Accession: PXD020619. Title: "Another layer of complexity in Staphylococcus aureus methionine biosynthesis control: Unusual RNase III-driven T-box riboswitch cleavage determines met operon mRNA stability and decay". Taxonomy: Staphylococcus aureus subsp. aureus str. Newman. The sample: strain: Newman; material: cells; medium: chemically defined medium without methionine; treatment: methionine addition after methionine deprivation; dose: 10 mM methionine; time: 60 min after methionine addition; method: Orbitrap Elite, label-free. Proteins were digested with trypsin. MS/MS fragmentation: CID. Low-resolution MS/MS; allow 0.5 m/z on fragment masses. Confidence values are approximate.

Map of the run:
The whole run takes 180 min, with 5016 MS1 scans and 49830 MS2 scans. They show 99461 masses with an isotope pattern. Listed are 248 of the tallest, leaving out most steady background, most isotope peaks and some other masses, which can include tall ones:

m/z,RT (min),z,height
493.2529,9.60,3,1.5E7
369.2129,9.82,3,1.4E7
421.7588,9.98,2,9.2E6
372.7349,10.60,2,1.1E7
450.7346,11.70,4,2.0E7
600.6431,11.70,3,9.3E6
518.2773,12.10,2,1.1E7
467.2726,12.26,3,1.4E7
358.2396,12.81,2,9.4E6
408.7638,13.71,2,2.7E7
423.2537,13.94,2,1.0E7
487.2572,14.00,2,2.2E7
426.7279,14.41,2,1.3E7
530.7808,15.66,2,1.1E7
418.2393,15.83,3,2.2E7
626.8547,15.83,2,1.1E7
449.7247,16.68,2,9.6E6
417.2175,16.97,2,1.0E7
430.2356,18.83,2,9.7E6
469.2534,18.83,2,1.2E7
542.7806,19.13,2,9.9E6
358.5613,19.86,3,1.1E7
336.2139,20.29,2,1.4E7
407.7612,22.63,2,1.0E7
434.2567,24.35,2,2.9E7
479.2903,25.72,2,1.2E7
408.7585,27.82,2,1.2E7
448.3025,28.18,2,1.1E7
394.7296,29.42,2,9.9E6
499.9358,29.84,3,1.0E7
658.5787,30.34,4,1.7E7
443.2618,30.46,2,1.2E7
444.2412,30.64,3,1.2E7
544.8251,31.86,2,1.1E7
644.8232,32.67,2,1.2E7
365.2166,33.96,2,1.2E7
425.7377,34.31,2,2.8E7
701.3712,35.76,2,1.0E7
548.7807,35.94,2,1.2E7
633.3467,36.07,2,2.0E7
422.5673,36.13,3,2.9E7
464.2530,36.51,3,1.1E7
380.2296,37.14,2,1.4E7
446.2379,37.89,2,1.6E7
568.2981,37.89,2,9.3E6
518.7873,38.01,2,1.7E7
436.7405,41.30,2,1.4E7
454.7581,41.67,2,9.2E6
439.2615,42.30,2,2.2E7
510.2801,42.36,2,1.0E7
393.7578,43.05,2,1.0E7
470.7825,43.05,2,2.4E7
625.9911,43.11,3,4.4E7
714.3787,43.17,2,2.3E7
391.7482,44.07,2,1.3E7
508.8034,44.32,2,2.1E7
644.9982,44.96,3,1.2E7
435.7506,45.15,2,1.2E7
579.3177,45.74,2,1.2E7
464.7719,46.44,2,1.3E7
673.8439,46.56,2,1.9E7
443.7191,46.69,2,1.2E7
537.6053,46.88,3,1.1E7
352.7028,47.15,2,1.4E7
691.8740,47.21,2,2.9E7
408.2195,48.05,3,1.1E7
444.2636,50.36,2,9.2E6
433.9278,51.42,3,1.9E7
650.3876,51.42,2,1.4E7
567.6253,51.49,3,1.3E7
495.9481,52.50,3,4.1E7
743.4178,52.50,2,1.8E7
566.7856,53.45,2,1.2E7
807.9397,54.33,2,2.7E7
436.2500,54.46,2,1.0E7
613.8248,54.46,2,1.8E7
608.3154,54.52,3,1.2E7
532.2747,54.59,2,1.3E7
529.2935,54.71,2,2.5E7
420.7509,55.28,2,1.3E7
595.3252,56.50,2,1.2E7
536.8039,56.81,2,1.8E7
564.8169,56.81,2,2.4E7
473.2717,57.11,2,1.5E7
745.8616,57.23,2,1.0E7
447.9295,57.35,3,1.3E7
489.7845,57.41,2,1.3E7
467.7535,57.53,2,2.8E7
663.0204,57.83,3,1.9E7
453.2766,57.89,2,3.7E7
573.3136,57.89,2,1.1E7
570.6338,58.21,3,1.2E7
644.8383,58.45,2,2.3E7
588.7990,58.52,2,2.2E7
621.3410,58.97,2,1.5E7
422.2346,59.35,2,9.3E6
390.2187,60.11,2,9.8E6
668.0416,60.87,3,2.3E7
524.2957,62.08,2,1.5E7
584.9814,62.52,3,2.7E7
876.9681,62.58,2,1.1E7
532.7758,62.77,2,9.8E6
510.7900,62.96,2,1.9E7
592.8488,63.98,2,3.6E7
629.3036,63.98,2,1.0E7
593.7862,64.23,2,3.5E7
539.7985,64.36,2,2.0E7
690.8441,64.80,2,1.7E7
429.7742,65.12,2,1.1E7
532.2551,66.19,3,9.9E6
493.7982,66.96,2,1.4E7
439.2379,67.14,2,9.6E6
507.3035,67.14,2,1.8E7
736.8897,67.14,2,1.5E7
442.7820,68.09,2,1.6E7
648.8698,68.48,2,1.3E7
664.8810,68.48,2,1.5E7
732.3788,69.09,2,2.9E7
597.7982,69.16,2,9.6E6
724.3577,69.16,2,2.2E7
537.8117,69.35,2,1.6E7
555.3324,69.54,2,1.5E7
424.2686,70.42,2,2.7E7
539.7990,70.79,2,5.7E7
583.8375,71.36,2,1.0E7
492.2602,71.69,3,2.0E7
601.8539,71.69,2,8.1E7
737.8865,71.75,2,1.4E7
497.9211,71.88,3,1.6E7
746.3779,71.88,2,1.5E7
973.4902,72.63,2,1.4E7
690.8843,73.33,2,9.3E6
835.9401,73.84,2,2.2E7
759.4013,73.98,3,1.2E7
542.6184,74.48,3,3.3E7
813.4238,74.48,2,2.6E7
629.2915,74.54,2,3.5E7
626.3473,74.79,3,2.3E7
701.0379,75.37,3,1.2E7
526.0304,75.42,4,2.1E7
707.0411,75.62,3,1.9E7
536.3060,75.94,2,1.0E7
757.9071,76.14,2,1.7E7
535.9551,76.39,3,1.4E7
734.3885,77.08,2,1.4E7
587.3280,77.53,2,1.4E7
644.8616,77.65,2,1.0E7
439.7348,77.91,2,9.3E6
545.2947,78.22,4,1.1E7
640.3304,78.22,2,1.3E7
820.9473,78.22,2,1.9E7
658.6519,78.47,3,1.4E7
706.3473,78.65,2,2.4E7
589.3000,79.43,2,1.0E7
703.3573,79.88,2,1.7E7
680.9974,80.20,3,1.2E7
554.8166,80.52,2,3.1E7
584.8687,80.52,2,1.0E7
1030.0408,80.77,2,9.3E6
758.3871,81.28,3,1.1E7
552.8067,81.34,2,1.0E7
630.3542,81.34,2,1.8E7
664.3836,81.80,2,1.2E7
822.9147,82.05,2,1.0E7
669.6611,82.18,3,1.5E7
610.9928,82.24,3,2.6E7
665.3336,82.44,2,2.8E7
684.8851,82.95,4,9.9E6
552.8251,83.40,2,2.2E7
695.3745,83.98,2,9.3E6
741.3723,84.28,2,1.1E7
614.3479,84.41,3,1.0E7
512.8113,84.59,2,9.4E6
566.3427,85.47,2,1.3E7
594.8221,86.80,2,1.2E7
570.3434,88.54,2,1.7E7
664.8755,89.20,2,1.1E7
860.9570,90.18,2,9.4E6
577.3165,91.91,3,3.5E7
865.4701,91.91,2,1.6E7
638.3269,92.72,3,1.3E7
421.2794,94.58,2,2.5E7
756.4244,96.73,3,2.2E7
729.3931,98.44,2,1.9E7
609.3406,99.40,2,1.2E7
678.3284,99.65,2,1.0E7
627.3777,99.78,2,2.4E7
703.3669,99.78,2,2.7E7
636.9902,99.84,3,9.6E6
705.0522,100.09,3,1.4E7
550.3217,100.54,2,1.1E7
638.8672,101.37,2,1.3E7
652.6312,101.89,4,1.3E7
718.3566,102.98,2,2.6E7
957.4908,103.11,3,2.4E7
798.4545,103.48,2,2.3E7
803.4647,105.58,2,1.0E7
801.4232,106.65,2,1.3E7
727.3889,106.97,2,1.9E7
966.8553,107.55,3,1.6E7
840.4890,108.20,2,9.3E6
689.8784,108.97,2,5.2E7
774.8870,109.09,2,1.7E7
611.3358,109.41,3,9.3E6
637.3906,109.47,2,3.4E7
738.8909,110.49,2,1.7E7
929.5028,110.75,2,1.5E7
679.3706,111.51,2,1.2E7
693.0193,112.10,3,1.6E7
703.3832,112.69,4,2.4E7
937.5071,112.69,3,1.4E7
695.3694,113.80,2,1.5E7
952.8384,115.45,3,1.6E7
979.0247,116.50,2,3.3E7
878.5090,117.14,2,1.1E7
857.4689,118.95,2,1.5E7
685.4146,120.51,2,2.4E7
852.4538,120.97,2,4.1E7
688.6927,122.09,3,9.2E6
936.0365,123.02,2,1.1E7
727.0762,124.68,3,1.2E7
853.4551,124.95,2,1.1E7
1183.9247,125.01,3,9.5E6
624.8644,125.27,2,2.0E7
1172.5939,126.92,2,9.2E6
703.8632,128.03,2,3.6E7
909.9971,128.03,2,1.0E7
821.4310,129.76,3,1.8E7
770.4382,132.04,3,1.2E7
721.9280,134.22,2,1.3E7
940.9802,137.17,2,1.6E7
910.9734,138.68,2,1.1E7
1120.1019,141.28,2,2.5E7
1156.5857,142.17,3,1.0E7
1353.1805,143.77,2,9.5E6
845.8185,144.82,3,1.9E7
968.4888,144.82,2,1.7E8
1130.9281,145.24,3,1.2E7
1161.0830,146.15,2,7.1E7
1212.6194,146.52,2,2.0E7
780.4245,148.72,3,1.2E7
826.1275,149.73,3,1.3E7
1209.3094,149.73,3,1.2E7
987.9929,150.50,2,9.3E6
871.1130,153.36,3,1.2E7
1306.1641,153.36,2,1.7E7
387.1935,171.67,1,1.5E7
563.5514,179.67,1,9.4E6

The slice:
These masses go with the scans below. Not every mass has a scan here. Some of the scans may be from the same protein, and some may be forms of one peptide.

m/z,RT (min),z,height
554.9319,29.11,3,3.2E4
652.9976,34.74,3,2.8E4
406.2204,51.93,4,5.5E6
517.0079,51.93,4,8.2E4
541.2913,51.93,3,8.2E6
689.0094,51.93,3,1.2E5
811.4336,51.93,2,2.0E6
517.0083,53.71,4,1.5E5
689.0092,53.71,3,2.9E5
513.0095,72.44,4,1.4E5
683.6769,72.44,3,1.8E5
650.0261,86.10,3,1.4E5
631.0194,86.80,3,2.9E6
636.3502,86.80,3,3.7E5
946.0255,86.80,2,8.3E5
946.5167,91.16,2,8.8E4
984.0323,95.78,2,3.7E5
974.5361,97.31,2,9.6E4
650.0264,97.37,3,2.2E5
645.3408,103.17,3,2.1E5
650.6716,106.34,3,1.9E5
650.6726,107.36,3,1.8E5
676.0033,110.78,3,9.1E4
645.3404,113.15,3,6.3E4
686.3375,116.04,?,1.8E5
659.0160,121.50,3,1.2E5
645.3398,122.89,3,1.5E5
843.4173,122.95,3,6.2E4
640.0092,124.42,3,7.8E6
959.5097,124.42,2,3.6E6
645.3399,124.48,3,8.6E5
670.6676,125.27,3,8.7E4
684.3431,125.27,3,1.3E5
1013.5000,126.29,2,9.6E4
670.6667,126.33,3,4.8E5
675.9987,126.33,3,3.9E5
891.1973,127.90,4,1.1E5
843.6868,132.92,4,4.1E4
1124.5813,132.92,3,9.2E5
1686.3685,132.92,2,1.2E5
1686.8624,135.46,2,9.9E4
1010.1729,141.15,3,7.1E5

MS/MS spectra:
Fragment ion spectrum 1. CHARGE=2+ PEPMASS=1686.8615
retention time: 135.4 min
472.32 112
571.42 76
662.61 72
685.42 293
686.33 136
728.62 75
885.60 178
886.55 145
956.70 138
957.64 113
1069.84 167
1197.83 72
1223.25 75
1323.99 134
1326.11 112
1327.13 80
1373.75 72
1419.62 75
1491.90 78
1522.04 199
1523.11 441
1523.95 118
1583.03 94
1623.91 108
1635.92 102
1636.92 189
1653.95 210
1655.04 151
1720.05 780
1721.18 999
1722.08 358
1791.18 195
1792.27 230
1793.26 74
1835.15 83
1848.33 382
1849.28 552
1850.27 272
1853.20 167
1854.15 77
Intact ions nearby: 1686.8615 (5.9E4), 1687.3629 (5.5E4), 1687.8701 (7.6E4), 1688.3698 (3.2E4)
Ranked matches:
1. ANSNLLN[Deamidated]GVTVDYYGAPTPVQQLASINVPEAR	0.60
2. ANSN[Deamidated]LLNGVTVDYYGAPTPVQQLASINVPEAR	0.15
3. AN[Deamidated]SNLLNGVTVDYYGAPTPVQQLASINVPEAR	0.10
Too few site-determining ions to place the modification firmly.
From: Ribosome-recycling factor (frr, A6QGF9)
Matched peaks (first sequence):
y4 472.32
y5 571.42
y6 685.42
y6 13C 686.33
b7 728.62
y8 885.60
y9 956.70
y10 1069.84
y11 1197.83
y12 1326.11
y12 13C 1327.13
y14 1522.04
b15 1583.03
b16-H2O 1635.92
b16-NH3 1636.92
b16 1653.95
b16 13C 1655.04
y16 1720.05
y16 13C 1721.18
y17 1791.18
y17 13C 1792.27
b18-NH3 1835.15
y18 1848.33

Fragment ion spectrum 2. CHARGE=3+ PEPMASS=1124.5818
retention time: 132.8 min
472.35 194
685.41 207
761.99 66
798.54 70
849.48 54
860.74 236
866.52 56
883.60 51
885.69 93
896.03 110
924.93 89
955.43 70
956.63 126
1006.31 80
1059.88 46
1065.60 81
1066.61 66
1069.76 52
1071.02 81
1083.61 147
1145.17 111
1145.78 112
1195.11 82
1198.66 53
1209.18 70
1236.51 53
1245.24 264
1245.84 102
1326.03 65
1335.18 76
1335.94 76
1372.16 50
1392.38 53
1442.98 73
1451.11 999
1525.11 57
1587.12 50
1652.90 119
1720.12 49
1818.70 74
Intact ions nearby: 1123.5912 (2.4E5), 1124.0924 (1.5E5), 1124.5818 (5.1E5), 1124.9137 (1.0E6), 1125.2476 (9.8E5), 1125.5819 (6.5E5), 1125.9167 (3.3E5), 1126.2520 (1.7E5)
Ranked matches:
1. ANSNLLNGVTVDYYGAPTPVQQLASINVPEAR	0.90
From: Ribosome-recycling factor (frr, A6QGF9)
Matched peaks:
y4 472.35
y6 685.41
y7 798.54
y16²⁺ 860.74
b9 883.60
y8 885.69
y17²⁺ 896.03
y18²⁺ 924.93
y9 956.63
y19²⁺ 1006.31
b11-H2O 1065.60
y10 1069.76
b11 1083.61
y21²⁺ 1145.17
y22²⁺ 1195.11
b12 1198.66
y23²⁺ 1245.24
b26-H2O²⁺ 1335.18
b27-H2O²⁺ 1392.38
b28²⁺ 1451.11
b16 1652.90
y16 1720.12

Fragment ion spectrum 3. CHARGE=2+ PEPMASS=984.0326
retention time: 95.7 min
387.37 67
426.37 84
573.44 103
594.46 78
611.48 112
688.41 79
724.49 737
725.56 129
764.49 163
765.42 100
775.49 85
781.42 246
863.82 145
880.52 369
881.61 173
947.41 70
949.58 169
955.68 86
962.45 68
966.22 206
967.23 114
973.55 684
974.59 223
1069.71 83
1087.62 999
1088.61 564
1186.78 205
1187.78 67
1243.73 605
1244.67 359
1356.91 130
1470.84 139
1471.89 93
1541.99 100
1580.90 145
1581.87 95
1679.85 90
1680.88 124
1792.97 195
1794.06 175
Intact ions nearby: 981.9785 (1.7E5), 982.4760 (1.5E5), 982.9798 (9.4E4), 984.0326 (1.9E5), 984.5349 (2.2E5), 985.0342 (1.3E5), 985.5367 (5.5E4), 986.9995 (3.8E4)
Ranked matches:
1. [Carbamidomethyl]-AIIAANLGVNPTSDGEVIR	0.70
From: Ribosome-recycling factor (frr, A6QGF9), if the peptide is right
Matched peaks:
y3 387.37
b4 426.37
y5 573.44
b6-NH3 594.46
b6 611.48
y6 688.41
b7 724.49
b7 13C 725.56
b8-NH3 764.49
b8-NH3 13C 765.42
y7 775.49
b8 781.42
y17²⁺ 863.82
b9 880.52
b9 13C 881.61
y9 973.55
y9 13C 974.59
y10 1087.62
y10 13C 1088.61
y11 1186.78
y11 13C 1187.78
y12 1243.73
y12 13C 1244.67
y13 1356.91
y14 1470.84
y14 13C 1471.89
y15 1541.99
b16 1580.90
b16 13C 1581.87
b17 1679.85
b18 1792.97
b18 13C 1794.06

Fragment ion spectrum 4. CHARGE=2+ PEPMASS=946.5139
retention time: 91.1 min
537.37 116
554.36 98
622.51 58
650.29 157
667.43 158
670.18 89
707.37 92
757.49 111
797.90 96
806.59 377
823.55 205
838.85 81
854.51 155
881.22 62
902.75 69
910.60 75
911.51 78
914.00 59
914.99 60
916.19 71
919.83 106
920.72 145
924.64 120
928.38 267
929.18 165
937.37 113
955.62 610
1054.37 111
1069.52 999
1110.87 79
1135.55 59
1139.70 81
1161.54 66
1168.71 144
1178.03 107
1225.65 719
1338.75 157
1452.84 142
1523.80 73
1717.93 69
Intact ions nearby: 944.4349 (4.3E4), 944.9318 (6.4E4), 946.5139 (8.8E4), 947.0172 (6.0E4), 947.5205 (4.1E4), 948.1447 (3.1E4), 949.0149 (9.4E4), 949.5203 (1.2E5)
Ranked matches:
1. AIIAANLGVNPTSD[Dehydrated]GEVIR	0.50
2. AIIAANLGVNPTSDGE[Dehydrated]VIR	0.20
3. AIIAANLGVNPTS[Dehydrated]DGEVIR	0.15
Too few site-determining ions to place the modification firmly.
From: Ribosome-recycling factor (frr, A6QGF9)
Matched peaks (first sequence):
b6-NH3 537.37
b6 554.36
b7-NH3 650.29
b7 667.43
y13²⁺ or y6 670.18
b8-NH3 707.37
y7 757.49
y16²⁺ 797.90
b9-NH3 806.59
b9 823.55
y17²⁺ 854.51
b10-NH3 920.72
y9 955.62
y10 1069.52
b12 1135.55
y11 1168.71
y12 1225.65
y13 1338.75
y14 1452.84
y15 1523.80
b18 1717.93

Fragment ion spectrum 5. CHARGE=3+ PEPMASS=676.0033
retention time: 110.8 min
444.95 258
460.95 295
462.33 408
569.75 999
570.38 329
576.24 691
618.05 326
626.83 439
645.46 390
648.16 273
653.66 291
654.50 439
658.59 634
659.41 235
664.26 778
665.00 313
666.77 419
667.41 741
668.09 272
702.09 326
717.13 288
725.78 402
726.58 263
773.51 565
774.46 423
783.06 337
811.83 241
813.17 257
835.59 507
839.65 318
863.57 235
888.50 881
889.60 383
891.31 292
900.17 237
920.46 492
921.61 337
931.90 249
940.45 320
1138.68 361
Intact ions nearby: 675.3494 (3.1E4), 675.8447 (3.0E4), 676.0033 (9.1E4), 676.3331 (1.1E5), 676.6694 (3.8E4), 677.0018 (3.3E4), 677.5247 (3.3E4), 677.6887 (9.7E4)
Ranked matches:
1. RPDYIGAFW[Dioxidation]NVVNWEK	0.90
From: Superoxide dismutase [Mn/Fe] 1 (sodA, P0A0J1)
Matched peaks:
y7²⁺ 444.95
b8²⁺ 460.95
y3 462.33
b9²⁺ 569.75
y4 576.24
b10²⁺ 626.83
b5 645.46
b12-H2O²⁺ 717.13
b12²⁺ 725.78
b7 773.51
b13²⁺ 783.06
y7 888.50
y7 13C 889.60
b8 920.46
b8 13C 921.61
b15-H2O²⁺ or b15-NH3²⁺ 931.90
b15²⁺ 940.45
b9 1138.68

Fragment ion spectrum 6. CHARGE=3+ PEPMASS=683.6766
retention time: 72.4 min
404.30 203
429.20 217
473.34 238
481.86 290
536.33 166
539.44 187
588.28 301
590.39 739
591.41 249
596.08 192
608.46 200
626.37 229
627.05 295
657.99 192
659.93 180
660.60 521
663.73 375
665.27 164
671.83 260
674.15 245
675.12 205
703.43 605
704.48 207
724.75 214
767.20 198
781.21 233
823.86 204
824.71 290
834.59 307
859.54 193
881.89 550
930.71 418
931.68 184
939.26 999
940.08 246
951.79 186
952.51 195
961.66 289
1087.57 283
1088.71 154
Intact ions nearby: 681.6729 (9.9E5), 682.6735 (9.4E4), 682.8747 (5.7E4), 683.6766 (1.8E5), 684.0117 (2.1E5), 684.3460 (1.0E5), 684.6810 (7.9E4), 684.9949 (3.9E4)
Ranked matches:
1. ATDNSIKEIDQMIADKEK	0.99
From: Ribosome-recycling factor (frr, A6QGF9)
Matched peaks:
y3 404.30
y8²⁺ 481.86
y9²⁺ 539.44
y15³⁺ 588.28
y5 590.39
y5 13C 591.41
y10²⁺ 596.08
b11²⁺ 608.46
y11²⁺ 660.60
b12²⁺ 674.15
y6 703.43
y6 13C 704.48
y12²⁺ 724.75
y13²⁺ 781.21
y14²⁺ 824.71
y7 834.59
b8 859.54
y15²⁺ 881.89
y16²⁺ 939.26
b10 1087.57
b10 13C 1088.71

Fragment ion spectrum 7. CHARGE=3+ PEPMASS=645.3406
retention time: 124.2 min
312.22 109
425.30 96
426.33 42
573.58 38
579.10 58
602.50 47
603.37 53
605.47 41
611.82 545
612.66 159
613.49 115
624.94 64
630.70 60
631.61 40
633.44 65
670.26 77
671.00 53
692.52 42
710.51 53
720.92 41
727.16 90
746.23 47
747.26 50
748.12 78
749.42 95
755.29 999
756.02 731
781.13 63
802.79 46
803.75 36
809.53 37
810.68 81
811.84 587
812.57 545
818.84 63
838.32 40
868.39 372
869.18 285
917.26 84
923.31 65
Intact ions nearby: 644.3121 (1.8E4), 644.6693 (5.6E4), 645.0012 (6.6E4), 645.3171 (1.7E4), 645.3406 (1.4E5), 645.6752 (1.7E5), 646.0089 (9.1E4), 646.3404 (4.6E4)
Ranked matches: not identified

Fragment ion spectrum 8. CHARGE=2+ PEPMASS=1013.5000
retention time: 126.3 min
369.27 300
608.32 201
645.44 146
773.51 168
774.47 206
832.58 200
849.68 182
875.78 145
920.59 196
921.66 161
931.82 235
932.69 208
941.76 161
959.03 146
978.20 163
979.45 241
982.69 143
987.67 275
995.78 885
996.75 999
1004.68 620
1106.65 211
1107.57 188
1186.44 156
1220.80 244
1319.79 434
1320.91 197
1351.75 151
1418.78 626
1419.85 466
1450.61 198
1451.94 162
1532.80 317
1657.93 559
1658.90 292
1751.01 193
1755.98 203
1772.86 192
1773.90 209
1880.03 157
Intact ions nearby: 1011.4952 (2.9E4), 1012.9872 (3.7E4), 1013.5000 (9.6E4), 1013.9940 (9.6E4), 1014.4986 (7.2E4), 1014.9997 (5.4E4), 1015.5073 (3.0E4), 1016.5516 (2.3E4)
Ranked matches: not identified

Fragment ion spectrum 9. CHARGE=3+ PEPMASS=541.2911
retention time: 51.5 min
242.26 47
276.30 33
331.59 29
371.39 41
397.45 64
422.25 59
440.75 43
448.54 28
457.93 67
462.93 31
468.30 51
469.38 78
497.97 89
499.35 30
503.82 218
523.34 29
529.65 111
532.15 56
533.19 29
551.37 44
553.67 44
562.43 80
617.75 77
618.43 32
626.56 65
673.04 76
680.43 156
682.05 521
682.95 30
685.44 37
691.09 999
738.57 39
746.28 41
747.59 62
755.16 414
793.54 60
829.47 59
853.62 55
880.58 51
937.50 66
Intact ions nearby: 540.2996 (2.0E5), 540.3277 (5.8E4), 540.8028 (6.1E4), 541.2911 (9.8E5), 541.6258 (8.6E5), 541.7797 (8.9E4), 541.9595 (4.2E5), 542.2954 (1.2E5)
Ranked matches:
1. IKEQWGSLEEFKK	0.99
From: Superoxide dismutase [Mn/Fe] 1 (sodA, P0A0J1)
Matched peaks:
b2 242.26
y4²⁺ 276.30
b3 371.39
y6²⁺ 397.45
y3 422.25
y7²⁺ 440.75
y8²⁺ 469.38
y12-H2O³⁺ or y12-NH3³⁺ 497.97
b4 499.35
y12³⁺ 503.82
y4 551.37
y9²⁺ 562.43
y10²⁺ 626.56
y5 680.43
y11-H2O²⁺ 682.05
b5 685.44
y11²⁺ 691.09
b12²⁺ 738.57
y12²⁺ 755.16
y6 793.54
b7 829.47
y7 880.58
y8 937.50

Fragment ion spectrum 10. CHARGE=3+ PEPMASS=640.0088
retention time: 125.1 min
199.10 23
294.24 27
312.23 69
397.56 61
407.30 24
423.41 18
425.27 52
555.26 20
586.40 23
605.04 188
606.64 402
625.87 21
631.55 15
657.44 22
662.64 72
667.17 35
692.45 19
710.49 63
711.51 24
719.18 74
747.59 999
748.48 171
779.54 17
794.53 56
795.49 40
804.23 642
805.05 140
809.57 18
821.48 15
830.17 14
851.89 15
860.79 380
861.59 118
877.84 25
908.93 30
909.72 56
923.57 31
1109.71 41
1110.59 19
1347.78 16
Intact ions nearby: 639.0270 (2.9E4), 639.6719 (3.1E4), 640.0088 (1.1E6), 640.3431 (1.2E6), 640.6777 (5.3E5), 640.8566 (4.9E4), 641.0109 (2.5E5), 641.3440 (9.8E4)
Ranked matches:
1. TPILGLDVWEHAYYLK	0.99
From: Superoxide dismutase [Mn/Fe] 1 (sodA, P0A0J1)
Matched peaks:
b2 199.10
b3-H2O 294.24
b3 312.23
b4-H2O 407.30
y3 423.41
b4 425.27
y8²⁺ 555.26
y4 586.40
y9²⁺ 605.04
y15³⁺ 606.64
y5 657.44
y10²⁺ 662.64
b12²⁺ 667.17
b7 710.49
b7 13C 711.51
y11²⁺ 719.18
y12²⁺ 747.59
y6 794.53
y13²⁺ 804.23
b8 809.57
y14²⁺ 860.79
y15²⁺ 908.93
y7 923.57
y8 1109.71
y8 13C 1110.59

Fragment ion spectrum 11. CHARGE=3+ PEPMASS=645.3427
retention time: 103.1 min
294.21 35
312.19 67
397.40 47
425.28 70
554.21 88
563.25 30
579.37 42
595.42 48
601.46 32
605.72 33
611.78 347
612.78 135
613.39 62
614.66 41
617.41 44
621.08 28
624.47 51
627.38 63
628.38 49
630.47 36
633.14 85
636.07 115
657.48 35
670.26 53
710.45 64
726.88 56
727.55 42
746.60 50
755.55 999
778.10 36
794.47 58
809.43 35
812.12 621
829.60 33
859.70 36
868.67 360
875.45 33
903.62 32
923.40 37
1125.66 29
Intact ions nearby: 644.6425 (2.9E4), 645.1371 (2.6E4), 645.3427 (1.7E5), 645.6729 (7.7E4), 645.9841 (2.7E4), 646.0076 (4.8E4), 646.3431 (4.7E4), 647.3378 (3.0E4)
Compared with scan 10, the neutral mass is about 16.00 Da heavier. The peaks in common include that scan's b3, b4, b7, b8, y5, y6 and y7. Moved by the same mass, divided by the ion's charge: scan 10's y8 to 1125.66, y8²⁺ to 563.25, y10²⁺ to 670.26, y11²⁺ to 726.88, y12²⁺ to 755.55.
Ranked matches:
1. TPILGLDVW[Oxidation]EHAYYLK	0.90
From: Superoxide dismutase [Mn/Fe] 1 (sodA, P0A0J1)
Matched peaks:
b3 312.19
b4 425.28
y8-H2O²⁺ 554.21
y8²⁺ 563.25
b6 595.42
y15³⁺ 611.78
y5 657.48
y10²⁺ 670.26
b7 710.45
y11²⁺ 726.88
y12²⁺ 755.55
y6 794.47
b8 809.43
y13²⁺ 812.12
y14²⁺ 868.67
y7 923.40
y8 1125.66

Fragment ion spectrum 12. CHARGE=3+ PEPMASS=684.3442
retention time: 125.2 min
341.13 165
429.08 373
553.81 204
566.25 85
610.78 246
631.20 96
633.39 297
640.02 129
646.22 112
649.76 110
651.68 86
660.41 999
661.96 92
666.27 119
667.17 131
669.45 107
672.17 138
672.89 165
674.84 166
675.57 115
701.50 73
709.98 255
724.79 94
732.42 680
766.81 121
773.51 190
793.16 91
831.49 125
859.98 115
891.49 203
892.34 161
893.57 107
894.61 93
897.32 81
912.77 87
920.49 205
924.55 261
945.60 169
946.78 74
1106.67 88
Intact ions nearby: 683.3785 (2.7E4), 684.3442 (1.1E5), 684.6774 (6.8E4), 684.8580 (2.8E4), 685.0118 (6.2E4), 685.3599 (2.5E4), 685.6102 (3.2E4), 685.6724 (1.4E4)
Ranked matches:
1. RPDYIGAFWNVVNWE[Carbamidomethyl]K	0.40
2. RPDYIGAFWNVVNWEK[Carbamidomethyl]	0.35
Too few site-determining ions to place the modification firmly.
From: Superoxide dismutase [Mn/Fe] 1 (sodA, P0A0J1), if the peptide is right
Matched peaks (first sequence):
b9²⁺ 553.81
y8²⁺ 566.25
b10²⁺ 610.78
y4 633.39
y9²⁺ 640.02
b11²⁺ 660.41
y10²⁺ 675.57
b12²⁺ 709.98
y5 732.42
b13²⁺ 766.81
b7 773.51
y6 831.49
b14²⁺ 859.98
b8 920.49
y7 945.60
y7 13C 946.78
b9 1106.67

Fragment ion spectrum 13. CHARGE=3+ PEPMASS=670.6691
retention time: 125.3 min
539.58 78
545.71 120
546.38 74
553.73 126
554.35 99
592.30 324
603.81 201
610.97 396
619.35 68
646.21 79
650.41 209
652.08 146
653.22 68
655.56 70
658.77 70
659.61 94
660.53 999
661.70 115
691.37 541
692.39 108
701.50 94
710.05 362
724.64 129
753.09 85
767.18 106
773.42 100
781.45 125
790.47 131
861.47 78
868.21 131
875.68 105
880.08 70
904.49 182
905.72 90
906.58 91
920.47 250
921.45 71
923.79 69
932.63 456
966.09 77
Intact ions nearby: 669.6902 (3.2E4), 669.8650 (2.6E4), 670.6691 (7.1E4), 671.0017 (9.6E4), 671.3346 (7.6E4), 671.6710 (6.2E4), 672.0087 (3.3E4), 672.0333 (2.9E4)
Compared with scan 5, this peptide measures about 16.00 Da lighter. The peaks in common include that scan's b7 and b8. Moved by the same mass, divided by the ion's charge: that scan's b15²⁺ to 932.63.
Ranked matches:
1. RPDYIGAFWNVVNW[Oxidation]EK	0.85
From: Superoxide dismutase [Mn/Fe] 1 (sodA, P0A0J1)
Matched peaks:
y8²⁺ 545.71
b9²⁺ 553.73
y4 592.30
b10²⁺ 610.97
y9²⁺ 619.35
b11²⁺ 660.53
y5 691.37
y5 13C 692.39
b12²⁺ 710.05
b13²⁺ 767.18
b7 773.42
y6 790.47
b14²⁺ 868.21
y7 904.49
b8 920.47
b8 13C 921.45
b15²⁺ 932.63

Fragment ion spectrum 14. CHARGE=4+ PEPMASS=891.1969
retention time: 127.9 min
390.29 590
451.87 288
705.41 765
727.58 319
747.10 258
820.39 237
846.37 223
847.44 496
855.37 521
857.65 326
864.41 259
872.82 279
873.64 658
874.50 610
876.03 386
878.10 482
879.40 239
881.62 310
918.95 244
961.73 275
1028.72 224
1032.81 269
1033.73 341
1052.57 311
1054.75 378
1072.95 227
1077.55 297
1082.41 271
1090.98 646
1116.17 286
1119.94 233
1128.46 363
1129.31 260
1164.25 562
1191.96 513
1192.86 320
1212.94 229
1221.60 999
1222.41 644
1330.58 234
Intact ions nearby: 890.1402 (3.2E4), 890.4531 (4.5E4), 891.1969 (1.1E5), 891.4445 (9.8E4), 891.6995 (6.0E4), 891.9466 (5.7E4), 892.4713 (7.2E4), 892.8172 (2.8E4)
Ranked matches:
1. YQNKRPDYIGAFWNVVNWEKVDELYNATK with an M+1 precursor	0.40
2. YQNKRPDYIGAFWN[Deamidated]VVNWEKVDELYNATK	0.30
3. YQNKRPDYIGAFWNVVN[Deamidated]WEKVDELYNATK	0.10
From: Superoxide dismutase [Mn/Fe] 1 (sodA, P0A0J1), if the peptide is right
Matched peaks (first sequence):
b7²⁺ 451.87
b12²⁺ 727.58
b13²⁺ or y7-H2O 820.39
y14-NH3²⁺ or y14-H2O²⁺ 846.37
y14²⁺ 855.37
y16²⁺ 961.73
b17²⁺ 1033.73
y9 1052.57
y17²⁺ 1054.75
y27³⁺ 1090.98
y18²⁺ 1128.46
y20²⁺ 1191.96
y22²⁺ 1330.58

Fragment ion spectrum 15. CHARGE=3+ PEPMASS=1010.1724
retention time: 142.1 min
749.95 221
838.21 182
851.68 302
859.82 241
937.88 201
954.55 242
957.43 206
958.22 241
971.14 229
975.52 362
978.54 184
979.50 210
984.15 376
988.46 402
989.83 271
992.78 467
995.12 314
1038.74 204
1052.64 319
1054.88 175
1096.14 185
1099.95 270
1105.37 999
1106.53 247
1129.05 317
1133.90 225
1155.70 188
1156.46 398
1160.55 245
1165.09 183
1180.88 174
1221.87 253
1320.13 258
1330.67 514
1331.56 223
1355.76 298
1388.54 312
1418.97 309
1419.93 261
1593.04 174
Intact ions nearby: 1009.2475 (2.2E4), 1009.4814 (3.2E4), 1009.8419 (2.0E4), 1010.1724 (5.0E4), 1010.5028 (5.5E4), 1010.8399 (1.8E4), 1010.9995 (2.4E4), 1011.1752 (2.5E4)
Ranked matches:
1. RPDYIGAFWN[Deamidated]VVNWEKVDELYNATK	0.40
2. RPDYIGAFWNVVNWEKVDELYNATK with an M+1 precursor	0.25
3. RPDYIGAFWNVVN[Deamidated]WEKVDELYNATK	0.15
From: Superoxide dismutase [Mn/Fe] 1 (sodA, P0A0J1), if the peptide is right
Matched peaks (first sequence):
b14-H2O²⁺ 851.68
b17²⁺ 1038.74
y9 1052.64
b18²⁺ 1096.14
y18²⁺ 1129.05
b19²⁺ 1160.55
y10 1180.88
b10 1221.87
y22²⁺ 1330.67
b22²⁺ 1355.76
y23²⁺ 1388.54

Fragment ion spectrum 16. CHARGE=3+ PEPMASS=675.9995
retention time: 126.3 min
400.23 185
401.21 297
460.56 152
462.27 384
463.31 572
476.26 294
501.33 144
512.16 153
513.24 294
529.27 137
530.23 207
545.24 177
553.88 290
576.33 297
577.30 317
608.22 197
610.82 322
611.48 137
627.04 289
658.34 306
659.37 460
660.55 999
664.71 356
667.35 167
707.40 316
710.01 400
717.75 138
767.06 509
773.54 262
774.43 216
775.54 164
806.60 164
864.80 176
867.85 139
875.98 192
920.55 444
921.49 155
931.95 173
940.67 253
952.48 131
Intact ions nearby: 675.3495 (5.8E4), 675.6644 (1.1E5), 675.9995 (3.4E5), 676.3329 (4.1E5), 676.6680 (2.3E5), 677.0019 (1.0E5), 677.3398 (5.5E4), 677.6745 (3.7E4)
Relative to scan 13, the neutral mass is about 15.99 Da heavier. The peaks in common include that scan's b7, b10²⁺, b11²⁺, b12²⁺ and b13²⁺. Moved by the same mass, divided by the ion's charge: scan 13's b14²⁺ to 875.98, b15²⁺ to 940.67, y4 to 608.22, y5 to 707.40, y6 to 806.60.
Ranked matches:
1. RPDYIGAFWNVVNW[Dioxidation]EK	0.85
From: Superoxide dismutase [Mn/Fe] 1 (sodA, P0A0J1)
Matched peaks:
y3-H2O 476.26
y8²⁺ or b9²⁺ 553.88
y4 608.22
b10²⁺ 610.82
b11²⁺ 660.55
y5 707.40
b12²⁺ 710.01
b13²⁺ 767.06
b7 773.54
y6 806.60
b14²⁺ 875.98
y7 or b8 920.55
b15²⁺ 940.67

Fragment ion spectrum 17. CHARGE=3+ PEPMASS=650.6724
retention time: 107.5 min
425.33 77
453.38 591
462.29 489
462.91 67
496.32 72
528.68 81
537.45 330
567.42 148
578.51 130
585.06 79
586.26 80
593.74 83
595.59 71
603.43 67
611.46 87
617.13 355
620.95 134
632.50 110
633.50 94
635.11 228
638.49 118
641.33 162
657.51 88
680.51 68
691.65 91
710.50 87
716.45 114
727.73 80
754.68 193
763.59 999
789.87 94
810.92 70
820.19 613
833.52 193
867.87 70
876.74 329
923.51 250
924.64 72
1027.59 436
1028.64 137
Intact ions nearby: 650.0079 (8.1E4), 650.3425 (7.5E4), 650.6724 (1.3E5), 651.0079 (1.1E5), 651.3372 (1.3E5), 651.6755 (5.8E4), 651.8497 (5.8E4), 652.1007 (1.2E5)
Against scan 10, this peptide measures about 31.99 Da heavier. Shared peaks include scan 10's b4, b7, y4, y5 and y7. Moved by the same mass, divided by the ion's charge: scan 10's y9²⁺ to 620.95, y12²⁺ to 763.59, y13²⁺ to 820.19, y14²⁺ to 876.74, y15³⁺ to 617.13.
Ranked matches:
1. TPILGLDVW[Dioxidation]EHAYYLK	0.85
From: Superoxide dismutase [Mn/Fe] 1 (sodA, P0A0J1)
Matched peaks:
b4 425.33
y7²⁺ 462.29
a6 567.42
y4 586.26
b6 595.59
y15³⁺ 617.13
y9²⁺ 620.95
b11-H2O²⁺ 638.49
y5 657.51
b7 710.50
y12²⁺ 763.59
y13-H2O²⁺ 810.92
y13²⁺ 820.19
y14²⁺ 876.74
y7 923.51
y7 13C 924.64
b9 1027.59
b9 13C 1028.64

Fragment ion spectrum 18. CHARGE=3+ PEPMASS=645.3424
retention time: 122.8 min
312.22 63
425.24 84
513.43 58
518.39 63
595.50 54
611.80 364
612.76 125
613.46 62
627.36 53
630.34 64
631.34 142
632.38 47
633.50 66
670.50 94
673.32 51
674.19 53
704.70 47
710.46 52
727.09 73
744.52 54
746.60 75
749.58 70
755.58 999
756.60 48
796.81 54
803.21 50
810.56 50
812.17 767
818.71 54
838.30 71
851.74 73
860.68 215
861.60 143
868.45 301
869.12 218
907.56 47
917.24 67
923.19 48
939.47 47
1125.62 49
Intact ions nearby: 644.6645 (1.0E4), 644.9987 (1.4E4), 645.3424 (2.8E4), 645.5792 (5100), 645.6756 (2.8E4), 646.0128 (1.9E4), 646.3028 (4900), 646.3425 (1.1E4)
Ranked matches: none found

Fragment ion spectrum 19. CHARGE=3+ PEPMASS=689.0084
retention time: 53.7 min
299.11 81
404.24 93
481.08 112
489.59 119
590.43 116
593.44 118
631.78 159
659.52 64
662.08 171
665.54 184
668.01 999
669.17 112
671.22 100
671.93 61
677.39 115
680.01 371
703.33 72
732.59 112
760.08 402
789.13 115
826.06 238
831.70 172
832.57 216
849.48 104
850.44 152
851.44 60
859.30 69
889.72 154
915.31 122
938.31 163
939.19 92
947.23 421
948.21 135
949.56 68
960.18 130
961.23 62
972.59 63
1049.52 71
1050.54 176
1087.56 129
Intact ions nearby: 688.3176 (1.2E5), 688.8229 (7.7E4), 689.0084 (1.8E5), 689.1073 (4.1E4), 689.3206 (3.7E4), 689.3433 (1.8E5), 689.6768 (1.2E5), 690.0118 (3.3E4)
Relative to scan 6, the neutral mass is about 16.00 Da heavier. Recurring here: that scan's b8, b10, y3, y5 and y6. Shifted by that mass, divided by the ion's charge: scan 6's y7 to 850.44, y12²⁺ to 732.59, y13²⁺ to 789.13, y15²⁺ to 889.72, y15³⁺ to 593.44.
Ranked matches:
1. ATDNSIKEIDQM[Oxidation]IADKEK	0.99
From: Ribosome-recycling factor (frr, A6QGF9)
Matched peaks:
y3 404.24
y5 590.43
y15³⁺ 593.44
y16³⁺ 631.78
y17³⁺ 665.54
y11²⁺ 668.01
y6 703.33
y12²⁺ 732.59
y13²⁺ 789.13
b15²⁺ 831.70
y14²⁺ or y7-H2O 832.57
y7 850.44
y7 13C 851.44
b8 859.30
y15²⁺ 889.72
y16²⁺ 947.23
b17²⁺ 960.18
b9 972.59
b10 1087.56

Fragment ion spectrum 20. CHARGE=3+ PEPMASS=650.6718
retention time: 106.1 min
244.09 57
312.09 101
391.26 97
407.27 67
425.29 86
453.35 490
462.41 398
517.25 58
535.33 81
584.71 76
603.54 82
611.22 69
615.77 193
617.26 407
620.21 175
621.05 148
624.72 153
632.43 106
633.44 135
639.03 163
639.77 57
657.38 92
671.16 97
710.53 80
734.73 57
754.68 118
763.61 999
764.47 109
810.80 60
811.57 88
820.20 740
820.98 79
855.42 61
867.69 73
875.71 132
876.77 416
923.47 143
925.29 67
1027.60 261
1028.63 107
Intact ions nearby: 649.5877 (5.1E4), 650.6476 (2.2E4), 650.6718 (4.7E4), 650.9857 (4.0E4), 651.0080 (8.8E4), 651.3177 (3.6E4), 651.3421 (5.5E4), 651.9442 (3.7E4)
Same precursor as scan 17. Recurring here: that scan's b9, y5, y7, y7²⁺, y12²⁺, y13²⁺, y14²⁺ and y15³⁺.
Ranked matches:
1. TPILGLDVW[Dioxidation]EHAYYLK	0.85
From: Superoxide dismutase [Mn/Fe] 1 (sodA, P0A0J1)
Matched peaks:
b3 312.09
b4-H2O 407.27
b4 425.29
y7²⁺ 462.41
y14³⁺ 584.71
y15³⁺ 617.26
y5 657.38
b7 710.53
y11²⁺ 734.73
y12²⁺ 763.61
y13²⁺ 820.20
y14-H2O²⁺ 867.69
y14²⁺ 876.77
y7 923.47
y15²⁺ 925.29
b9 1027.60
b9 13C 1028.63

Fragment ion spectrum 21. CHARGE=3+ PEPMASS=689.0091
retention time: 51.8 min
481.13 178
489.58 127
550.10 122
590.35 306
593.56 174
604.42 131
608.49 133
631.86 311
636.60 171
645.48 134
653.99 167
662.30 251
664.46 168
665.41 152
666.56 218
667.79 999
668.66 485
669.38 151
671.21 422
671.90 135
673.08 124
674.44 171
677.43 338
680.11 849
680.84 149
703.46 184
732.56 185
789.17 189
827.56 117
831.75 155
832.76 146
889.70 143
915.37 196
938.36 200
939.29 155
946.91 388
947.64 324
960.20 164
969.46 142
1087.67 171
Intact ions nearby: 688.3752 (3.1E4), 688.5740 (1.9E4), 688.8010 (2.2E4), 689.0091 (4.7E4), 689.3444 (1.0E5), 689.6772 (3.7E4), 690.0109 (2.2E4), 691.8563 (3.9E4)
Same precursor as scan 19, but 2 min earlier. Shared peaks include that scan's y5, y6, y12²⁺, y13²⁺, y15²⁺, y15³⁺, y16²⁺ and y16³⁺.
Ranked matches:
1. ATDNSIKEIDQM[Oxidation]IADKEK	0.99
From: Ribosome-recycling factor (frr, A6QGF9)
Matched peaks:
y5 590.35
y15³⁺ 593.56
b11²⁺ 608.49
y16³⁺ 631.86
y6 703.46
y12²⁺ 732.56
y13²⁺ 789.17
b15²⁺ 831.75
y15²⁺ 889.70
y16²⁺ 946.91
b17²⁺ 960.20
b10 1087.67

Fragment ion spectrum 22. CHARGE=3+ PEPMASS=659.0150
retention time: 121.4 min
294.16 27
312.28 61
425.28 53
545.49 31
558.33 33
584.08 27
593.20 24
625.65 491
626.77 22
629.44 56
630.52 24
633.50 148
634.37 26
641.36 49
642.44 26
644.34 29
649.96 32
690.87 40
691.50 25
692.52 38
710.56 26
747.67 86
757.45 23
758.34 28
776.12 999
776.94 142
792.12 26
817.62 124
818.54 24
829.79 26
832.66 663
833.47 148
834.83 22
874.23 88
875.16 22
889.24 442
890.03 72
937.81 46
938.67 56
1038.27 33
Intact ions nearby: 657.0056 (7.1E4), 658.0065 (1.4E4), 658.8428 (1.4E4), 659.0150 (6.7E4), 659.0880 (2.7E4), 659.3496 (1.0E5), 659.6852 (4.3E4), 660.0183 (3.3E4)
Relative to scan 10, this peptide measures about 57.02 Da heavier. Shared peaks include that scan's b3, b4 and b7. Moved by the same mass, divided by the ion's charge: scan 10's y8²⁺ to 584.08, y9²⁺ to 633.50, y10²⁺ to 690.87, y11²⁺ to 747.67, y12²⁺ to 776.12.
Ranked matches:
1. TPILGLDVWEH[Carbamidomethyl]AYYLK	0.55
2. TPILGLDVWE[Carbamidomethyl]HAYYLK	0.05
Too few site-determining ions to place the modification firmly.
From: Superoxide dismutase [Mn/Fe] 1 (sodA, P0A0J1), if the peptide is right
Matched peaks (first sequence):
b3 312.28
b4 425.28
y8²⁺ 584.08
y15³⁺ 625.65
y9²⁺ 633.50
y10²⁺ 690.87
b7 710.56
y11²⁺ 747.67
y12²⁺ 776.12
y13²⁺ 832.66
y14²⁺ 889.24

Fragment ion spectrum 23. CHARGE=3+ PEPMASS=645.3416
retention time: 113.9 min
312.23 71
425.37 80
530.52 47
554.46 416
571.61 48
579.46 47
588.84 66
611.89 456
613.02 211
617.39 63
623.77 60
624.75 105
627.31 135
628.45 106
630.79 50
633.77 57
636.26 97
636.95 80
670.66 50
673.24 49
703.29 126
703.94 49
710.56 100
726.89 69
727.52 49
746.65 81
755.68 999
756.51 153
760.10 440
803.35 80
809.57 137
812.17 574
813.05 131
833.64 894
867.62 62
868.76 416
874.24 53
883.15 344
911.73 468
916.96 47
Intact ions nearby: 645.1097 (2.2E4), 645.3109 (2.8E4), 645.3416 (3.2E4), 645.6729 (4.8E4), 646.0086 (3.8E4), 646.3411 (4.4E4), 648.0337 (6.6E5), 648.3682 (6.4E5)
Same precursor as scan 11, but 11 min later. Shared peaks include scan 11's b7, b8, y10²⁺, y11²⁺, y12²⁺, y13²⁺, y14²⁺ and y15³⁺.
Ranked matches:
1. TPILGLDVW[Oxidation]EHAYYLK	0.55
2. TPILGLDVWEH[Oxidation]AYYLK	0.10
Too few site-determining ions to place the modification firmly.
From: Superoxide dismutase [Mn/Fe] 1 (sodA, P0A0J1), if the peptide is right
Matched peaks (first sequence):
b3 312.23
b4 425.37
y15³⁺ 611.89
y10²⁺ 670.66
b7 710.56
y11²⁺ 726.89
y12-H2O²⁺ 746.65
y12²⁺ 755.68
b8 809.57
y13²⁺ 812.17
y14²⁺ 868.76
y15²⁺ 916.96

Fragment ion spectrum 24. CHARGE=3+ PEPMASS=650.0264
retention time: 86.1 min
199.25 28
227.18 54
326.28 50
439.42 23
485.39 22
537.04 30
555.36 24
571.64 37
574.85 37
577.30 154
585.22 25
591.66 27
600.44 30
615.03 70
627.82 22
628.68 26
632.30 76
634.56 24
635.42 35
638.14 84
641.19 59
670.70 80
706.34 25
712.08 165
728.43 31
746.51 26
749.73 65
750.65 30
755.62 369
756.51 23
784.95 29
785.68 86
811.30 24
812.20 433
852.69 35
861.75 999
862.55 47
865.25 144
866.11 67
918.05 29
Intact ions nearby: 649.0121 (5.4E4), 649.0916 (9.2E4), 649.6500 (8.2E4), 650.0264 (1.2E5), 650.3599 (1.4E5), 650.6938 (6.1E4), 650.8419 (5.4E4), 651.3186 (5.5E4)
Ranked matches:
1. LLVISPYDK[Carbamidomethyl]TSVADIEK	0.35
2. LLVISPYD[Carbamidomethyl]KTSVADIEK	0.15
3. LLVISPYDKTSVAD[Carbamidomethyl]IEK	0.10
4. LLVISPYDKTSVADIE[Carbamidomethyl]K	0.05
Too few site-determining ions to place the modification firmly.
From: Ribosome-recycling factor (frr, A6QGF9), if the peptide is right
Matched peaks (first sequence):
a2 199.25
b2 227.18
b3 326.28
b4 439.42
b11²⁺ 638.14
y12²⁺ 712.08
y13²⁺ 755.62
y14²⁺ 812.20
y15²⁺ 861.75
y16²⁺ 918.05

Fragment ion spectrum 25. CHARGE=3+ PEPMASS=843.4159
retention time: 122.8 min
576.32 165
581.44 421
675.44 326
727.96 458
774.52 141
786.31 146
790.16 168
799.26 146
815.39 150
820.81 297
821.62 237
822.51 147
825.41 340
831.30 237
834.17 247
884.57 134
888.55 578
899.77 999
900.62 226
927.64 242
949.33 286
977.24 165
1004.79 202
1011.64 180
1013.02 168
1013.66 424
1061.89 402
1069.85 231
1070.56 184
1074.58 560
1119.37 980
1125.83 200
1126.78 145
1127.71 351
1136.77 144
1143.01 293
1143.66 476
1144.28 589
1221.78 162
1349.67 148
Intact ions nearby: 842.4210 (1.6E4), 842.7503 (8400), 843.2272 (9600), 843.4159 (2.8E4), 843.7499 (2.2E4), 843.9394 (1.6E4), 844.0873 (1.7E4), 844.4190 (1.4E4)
Relative to scan 5, the neutral mass is about 502.24 Da heavier. The peaks in common include scan 5's y4 and y7. Shifted by that mass, divided by the ion's charge: that scan's b9²⁺ to 820.81 (b13²⁺ here), b12²⁺ to 977.24 (b16²⁺ here).
Ranked matches:
1. YQN[Deamidated]KRPDYIGAFWNVVNWEK	0.70
2. YQNKR[Deamidated]PDYIGAFWNVVNWEK	0.10
Too few site-determining ions to place the modification firmly.
From: Superoxide dismutase [Mn/Fe] 1 (sodA, P0A0J1), if the peptide is right
Matched peaks (first sequence):
y4 576.32
y5 675.44
b12²⁺ 727.96
y6 774.52
b13²⁺ 820.81
y7 888.55
b15²⁺ 927.64
b16²⁺ 977.24
y17²⁺ 1061.89
y8 1074.58
y18²⁺ 1119.37
y9 1221.78
y11 1349.67

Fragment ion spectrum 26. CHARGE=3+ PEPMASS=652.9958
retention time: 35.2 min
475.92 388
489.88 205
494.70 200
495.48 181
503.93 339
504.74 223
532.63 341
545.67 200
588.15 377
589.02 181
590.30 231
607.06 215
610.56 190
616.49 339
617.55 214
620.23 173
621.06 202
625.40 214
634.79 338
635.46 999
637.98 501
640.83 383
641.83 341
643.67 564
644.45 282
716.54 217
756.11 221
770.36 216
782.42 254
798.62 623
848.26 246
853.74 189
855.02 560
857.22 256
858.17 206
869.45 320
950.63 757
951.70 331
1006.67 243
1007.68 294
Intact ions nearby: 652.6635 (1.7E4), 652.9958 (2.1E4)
Ranked matches: no confident match

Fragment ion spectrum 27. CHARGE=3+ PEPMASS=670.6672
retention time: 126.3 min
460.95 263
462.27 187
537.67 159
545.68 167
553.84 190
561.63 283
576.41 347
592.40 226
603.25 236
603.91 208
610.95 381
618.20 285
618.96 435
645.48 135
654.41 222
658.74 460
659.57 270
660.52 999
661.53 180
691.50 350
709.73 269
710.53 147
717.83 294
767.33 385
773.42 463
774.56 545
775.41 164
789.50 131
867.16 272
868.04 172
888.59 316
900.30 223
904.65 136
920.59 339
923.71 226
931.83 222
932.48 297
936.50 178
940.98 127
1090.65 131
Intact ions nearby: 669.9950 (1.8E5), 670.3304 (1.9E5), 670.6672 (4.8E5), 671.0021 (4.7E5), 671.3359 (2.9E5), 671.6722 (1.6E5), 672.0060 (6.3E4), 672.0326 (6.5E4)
Ranked matches: none found

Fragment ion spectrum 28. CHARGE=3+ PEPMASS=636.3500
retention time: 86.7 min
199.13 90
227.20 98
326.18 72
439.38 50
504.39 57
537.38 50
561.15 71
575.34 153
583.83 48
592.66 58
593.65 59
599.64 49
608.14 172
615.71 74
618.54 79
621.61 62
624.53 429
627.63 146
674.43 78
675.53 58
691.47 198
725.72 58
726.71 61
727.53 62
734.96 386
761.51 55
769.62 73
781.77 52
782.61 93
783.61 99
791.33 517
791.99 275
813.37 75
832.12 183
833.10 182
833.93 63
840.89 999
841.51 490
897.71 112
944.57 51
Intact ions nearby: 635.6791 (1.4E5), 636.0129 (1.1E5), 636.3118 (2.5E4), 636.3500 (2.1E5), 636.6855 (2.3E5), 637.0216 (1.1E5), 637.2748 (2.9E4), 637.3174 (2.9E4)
Ranked matches:
1. LLVISP[Oxidation]YDKTSVADIEK	0.65
From: Ribosome-recycling factor (frr, A6QGF9), if the peptide is right
Matched peaks:
a2 199.13
b2 227.20
b3 326.18
b4 439.38
y4 504.39
y15³⁺ 561.15
y5 575.34
y6 674.43
y12²⁺ 691.47
y13²⁺ 734.96
y7 761.51
y14-H2O²⁺ 782.61
y14²⁺ 791.33
y15-H2O²⁺ 832.12
y15²⁺ 840.89
y16²⁺ 897.71

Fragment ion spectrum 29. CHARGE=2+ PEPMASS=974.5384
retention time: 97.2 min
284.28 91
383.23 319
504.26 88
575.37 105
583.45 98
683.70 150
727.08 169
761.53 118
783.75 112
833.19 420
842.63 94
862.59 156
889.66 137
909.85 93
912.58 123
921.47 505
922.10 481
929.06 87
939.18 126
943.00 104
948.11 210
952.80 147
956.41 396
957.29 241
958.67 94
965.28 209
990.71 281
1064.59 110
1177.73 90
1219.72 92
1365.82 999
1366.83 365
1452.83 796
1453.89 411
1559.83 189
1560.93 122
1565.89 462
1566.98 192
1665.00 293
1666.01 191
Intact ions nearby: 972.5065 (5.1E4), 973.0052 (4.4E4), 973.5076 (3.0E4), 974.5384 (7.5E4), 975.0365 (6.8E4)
Ranked matches:
1. [Carbamidomethyl]-LLVISPYDKTSVADIEK	0.85
From: Ribosome-recycling factor (frr, A6QGF9)
Matched peaks:
b2 284.28
b3 383.23
y4 504.26
y5 575.37
b5 583.45
y12²⁺ 683.70
y13²⁺ 727.08
y7 761.53
y14²⁺ 783.75
y15²⁺ 833.19
y8 862.59
y16²⁺ 889.66
b8 958.67
y9 990.71
y12 1365.82
y12 13C 1366.83
y13 1452.83
y13 13C 1453.89
b14 1559.83
b14 13C 1560.93
y14 1565.89
y14 13C 1566.98
y15 1665.00
y15 13C 1666.01

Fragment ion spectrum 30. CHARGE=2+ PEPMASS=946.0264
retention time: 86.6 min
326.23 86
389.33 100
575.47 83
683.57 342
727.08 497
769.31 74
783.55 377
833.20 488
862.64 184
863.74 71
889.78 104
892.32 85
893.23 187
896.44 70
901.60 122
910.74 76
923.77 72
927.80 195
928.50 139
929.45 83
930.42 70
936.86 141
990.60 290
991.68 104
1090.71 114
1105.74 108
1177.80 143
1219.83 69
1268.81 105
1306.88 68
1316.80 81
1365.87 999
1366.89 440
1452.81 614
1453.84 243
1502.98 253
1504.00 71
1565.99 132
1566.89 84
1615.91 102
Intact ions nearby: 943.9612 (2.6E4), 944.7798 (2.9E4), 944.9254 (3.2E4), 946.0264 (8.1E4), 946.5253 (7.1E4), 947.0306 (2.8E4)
Against scan 29, this peptide measures about 57.02 Da lighter. The peaks in common include that scan's y12, y12²⁺, y13, y13²⁺, y14, y14²⁺, y15²⁺ and y16²⁺. Shifted by that mass: scan 29's b3 to 326.23, b8 to 901.60, b14 to 1502.98.
Ranked matches:
1. LLVISPYDKTSVADIEK	0.99
From: Ribosome-recycling factor (frr, A6QGF9)
Matched peaks:
b3 326.23
y3 389.33
y5 575.47
y12²⁺ 683.57
y13²⁺ 727.08
y14²⁺ 783.55
y15²⁺ 833.20
y8 862.64
y8 13C 863.74
y16²⁺ 889.78
b8 901.60
y9 990.60
y9 13C 991.68
y10 1105.74
y11 1268.81
b12 1316.80
y12 1365.87
y12 13C 1366.89
y13 1452.81
y13 13C 1453.84
b14 1502.98
b14 13C 1504.00
y14 1565.99
y14 13C 1566.89
b15 1615.91

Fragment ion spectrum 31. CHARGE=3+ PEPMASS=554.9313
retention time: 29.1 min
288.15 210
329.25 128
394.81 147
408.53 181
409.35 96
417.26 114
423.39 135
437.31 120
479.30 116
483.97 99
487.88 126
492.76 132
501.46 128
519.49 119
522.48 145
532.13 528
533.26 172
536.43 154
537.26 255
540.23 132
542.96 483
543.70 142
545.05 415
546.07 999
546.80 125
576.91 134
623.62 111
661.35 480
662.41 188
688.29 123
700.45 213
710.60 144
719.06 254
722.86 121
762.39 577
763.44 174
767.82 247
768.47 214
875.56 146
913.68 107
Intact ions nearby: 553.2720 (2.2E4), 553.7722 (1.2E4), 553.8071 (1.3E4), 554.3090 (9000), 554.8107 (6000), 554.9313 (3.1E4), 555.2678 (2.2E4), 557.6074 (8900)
Ranked matches:
1. KDEKN[Deamidated]GDITEDELR	0.90
From: Ribosome-recycling factor (frr, A6QGF9)
Matched peaks:
y2 288.15
b7²⁺ 394.81
y3 417.26
b9-H2O²⁺ 492.76
y4 532.13
y4 13C 533.26
y5 661.35
y5 13C 662.41
b12²⁺ 688.29
y12²⁺ 710.60
y6 762.39
y6 13C 763.44
y13²⁺ 767.82
y7 875.56

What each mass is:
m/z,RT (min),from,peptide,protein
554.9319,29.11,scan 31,KDEKN[Deamidated]GDITEDELR,frr
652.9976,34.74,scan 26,no label,-
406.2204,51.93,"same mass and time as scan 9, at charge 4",IKEQWGSLEEFKK,sodA
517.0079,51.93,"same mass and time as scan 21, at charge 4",ATDNSIKEIDQM[Oxidation]IADKEK,frr
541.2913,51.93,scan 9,IKEQWGSLEEFKK,sodA
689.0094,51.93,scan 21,ATDNSIKEIDQM[Oxidation]IADKEK,frr
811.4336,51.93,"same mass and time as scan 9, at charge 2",IKEQWGSLEEFKK,sodA
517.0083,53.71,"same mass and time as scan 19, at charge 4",ATDNSIKEIDQM[Oxidation]IADKEK,frr
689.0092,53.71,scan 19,ATDNSIKEIDQM[Oxidation]IADKEK,frr
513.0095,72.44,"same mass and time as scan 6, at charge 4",ATDNSIKEIDQMIADKEK,frr
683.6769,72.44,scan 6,ATDNSIKEIDQMIADKEK,frr
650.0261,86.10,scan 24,LLVISPYDK[Carbamidomethyl]TSVADIEK (only a guess),"frr, if the peptide is right"
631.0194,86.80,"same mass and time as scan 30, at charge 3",LLVISPYDKTSVADIEK,frr
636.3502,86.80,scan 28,LLVISP[Oxidation]YDKTSVADIEK (uncertain),"frr, if the peptide is right"
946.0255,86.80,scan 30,LLVISPYDKTSVADIEK,frr
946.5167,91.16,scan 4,AIIAANLGVNPTSD[Dehydrated]GEVIR (site uncertain),frr
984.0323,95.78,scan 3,[Carbamidomethyl]-AIIAANLGVNPTSDGEVIR (uncertain),"frr, if the peptide is right"
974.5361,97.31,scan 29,[Carbamidomethyl]-LLVISPYDKTSVADIEK,frr
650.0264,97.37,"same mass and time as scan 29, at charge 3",[Carbamidomethyl]-LLVISPYDKTSVADIEK,frr
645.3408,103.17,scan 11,TPILGLDVW[Oxidation]EHAYYLK,sodA
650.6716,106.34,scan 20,TPILGLDVW[Dioxidation]EHAYYLK,sodA
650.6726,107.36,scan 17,TPILGLDVW[Dioxidation]EHAYYLK,sodA
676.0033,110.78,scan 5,RPDYIGAFW[Dioxidation]NVVNWEK,sodA
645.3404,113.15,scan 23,TPILGLDVW[Oxidation]EHAYYLK (uncertain),"sodA, if the peptide is right"
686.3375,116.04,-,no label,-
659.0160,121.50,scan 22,TPILGLDVWEH[Carbamidomethyl]AYYLK (uncertain),"sodA, if the peptide is right"
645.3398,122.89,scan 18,no label,-
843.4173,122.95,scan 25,YQN[Deamidated]KRPDYIGAFWNVVNWEK (uncertain),"sodA, if the peptide is right"
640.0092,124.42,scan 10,TPILGLDVWEHAYYLK,sodA
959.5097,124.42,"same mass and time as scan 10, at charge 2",TPILGLDVWEHAYYLK,sodA
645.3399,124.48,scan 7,no label,-
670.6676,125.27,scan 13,RPDYIGAFWNVVNW[Oxidation]EK,sodA
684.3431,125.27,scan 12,RPDYIGAFWNVVNWE[Carbamidomethyl]K (only a guess),"sodA, if the peptide is right"
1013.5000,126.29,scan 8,no label,-
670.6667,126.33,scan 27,no label,-
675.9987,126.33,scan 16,RPDYIGAFWNVVNW[Dioxidation]EK,sodA
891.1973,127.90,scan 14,YQNKRPDYIGAFWNVVNWEKVDELYNATK with an M+1 precursor (only a guess),"sodA, if the peptide is right"
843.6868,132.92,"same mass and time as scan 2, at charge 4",ANSNLLNGVTVDYYGAPTPVQQLASINVPEAR,frr
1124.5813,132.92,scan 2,ANSNLLNGVTVDYYGAPTPVQQLASINVPEAR,frr
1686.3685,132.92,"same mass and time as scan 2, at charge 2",ANSNLLNGVTVDYYGAPTPVQQLASINVPEAR,frr
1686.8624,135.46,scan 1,ANSNLLN[Deamidated]GVTVDYYGAPTPVQQLASINVPEAR (site uncertain),frr
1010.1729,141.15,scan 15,RPDYIGAFWN[Deamidated]VVNWEKVDELYNATK (only a guess),"sodA, if the peptide is right"

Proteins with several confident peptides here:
- Scans 1, 2, 4, 6, 19, 21, 29, 30 and 31: 5 peptides of Ribosome-recycling factor (frr, A6QGF9). These scans cover residues 31-98, 140-153 and 162-179 of its 184 residues. Scans 3, 24 and 28 may belong here too.
- Scans 5, 9, 10, 11, 13, 16, 17 and 20: 3 peptides of Superoxide dismutase [Mn/Fe] 1 (sodA, P0A0J1). These scans cover residues 102-114, 155-170 and 175-190 of its 199 residues. Scans 12, 14, 15, 22, 23 and 25 may belong here too.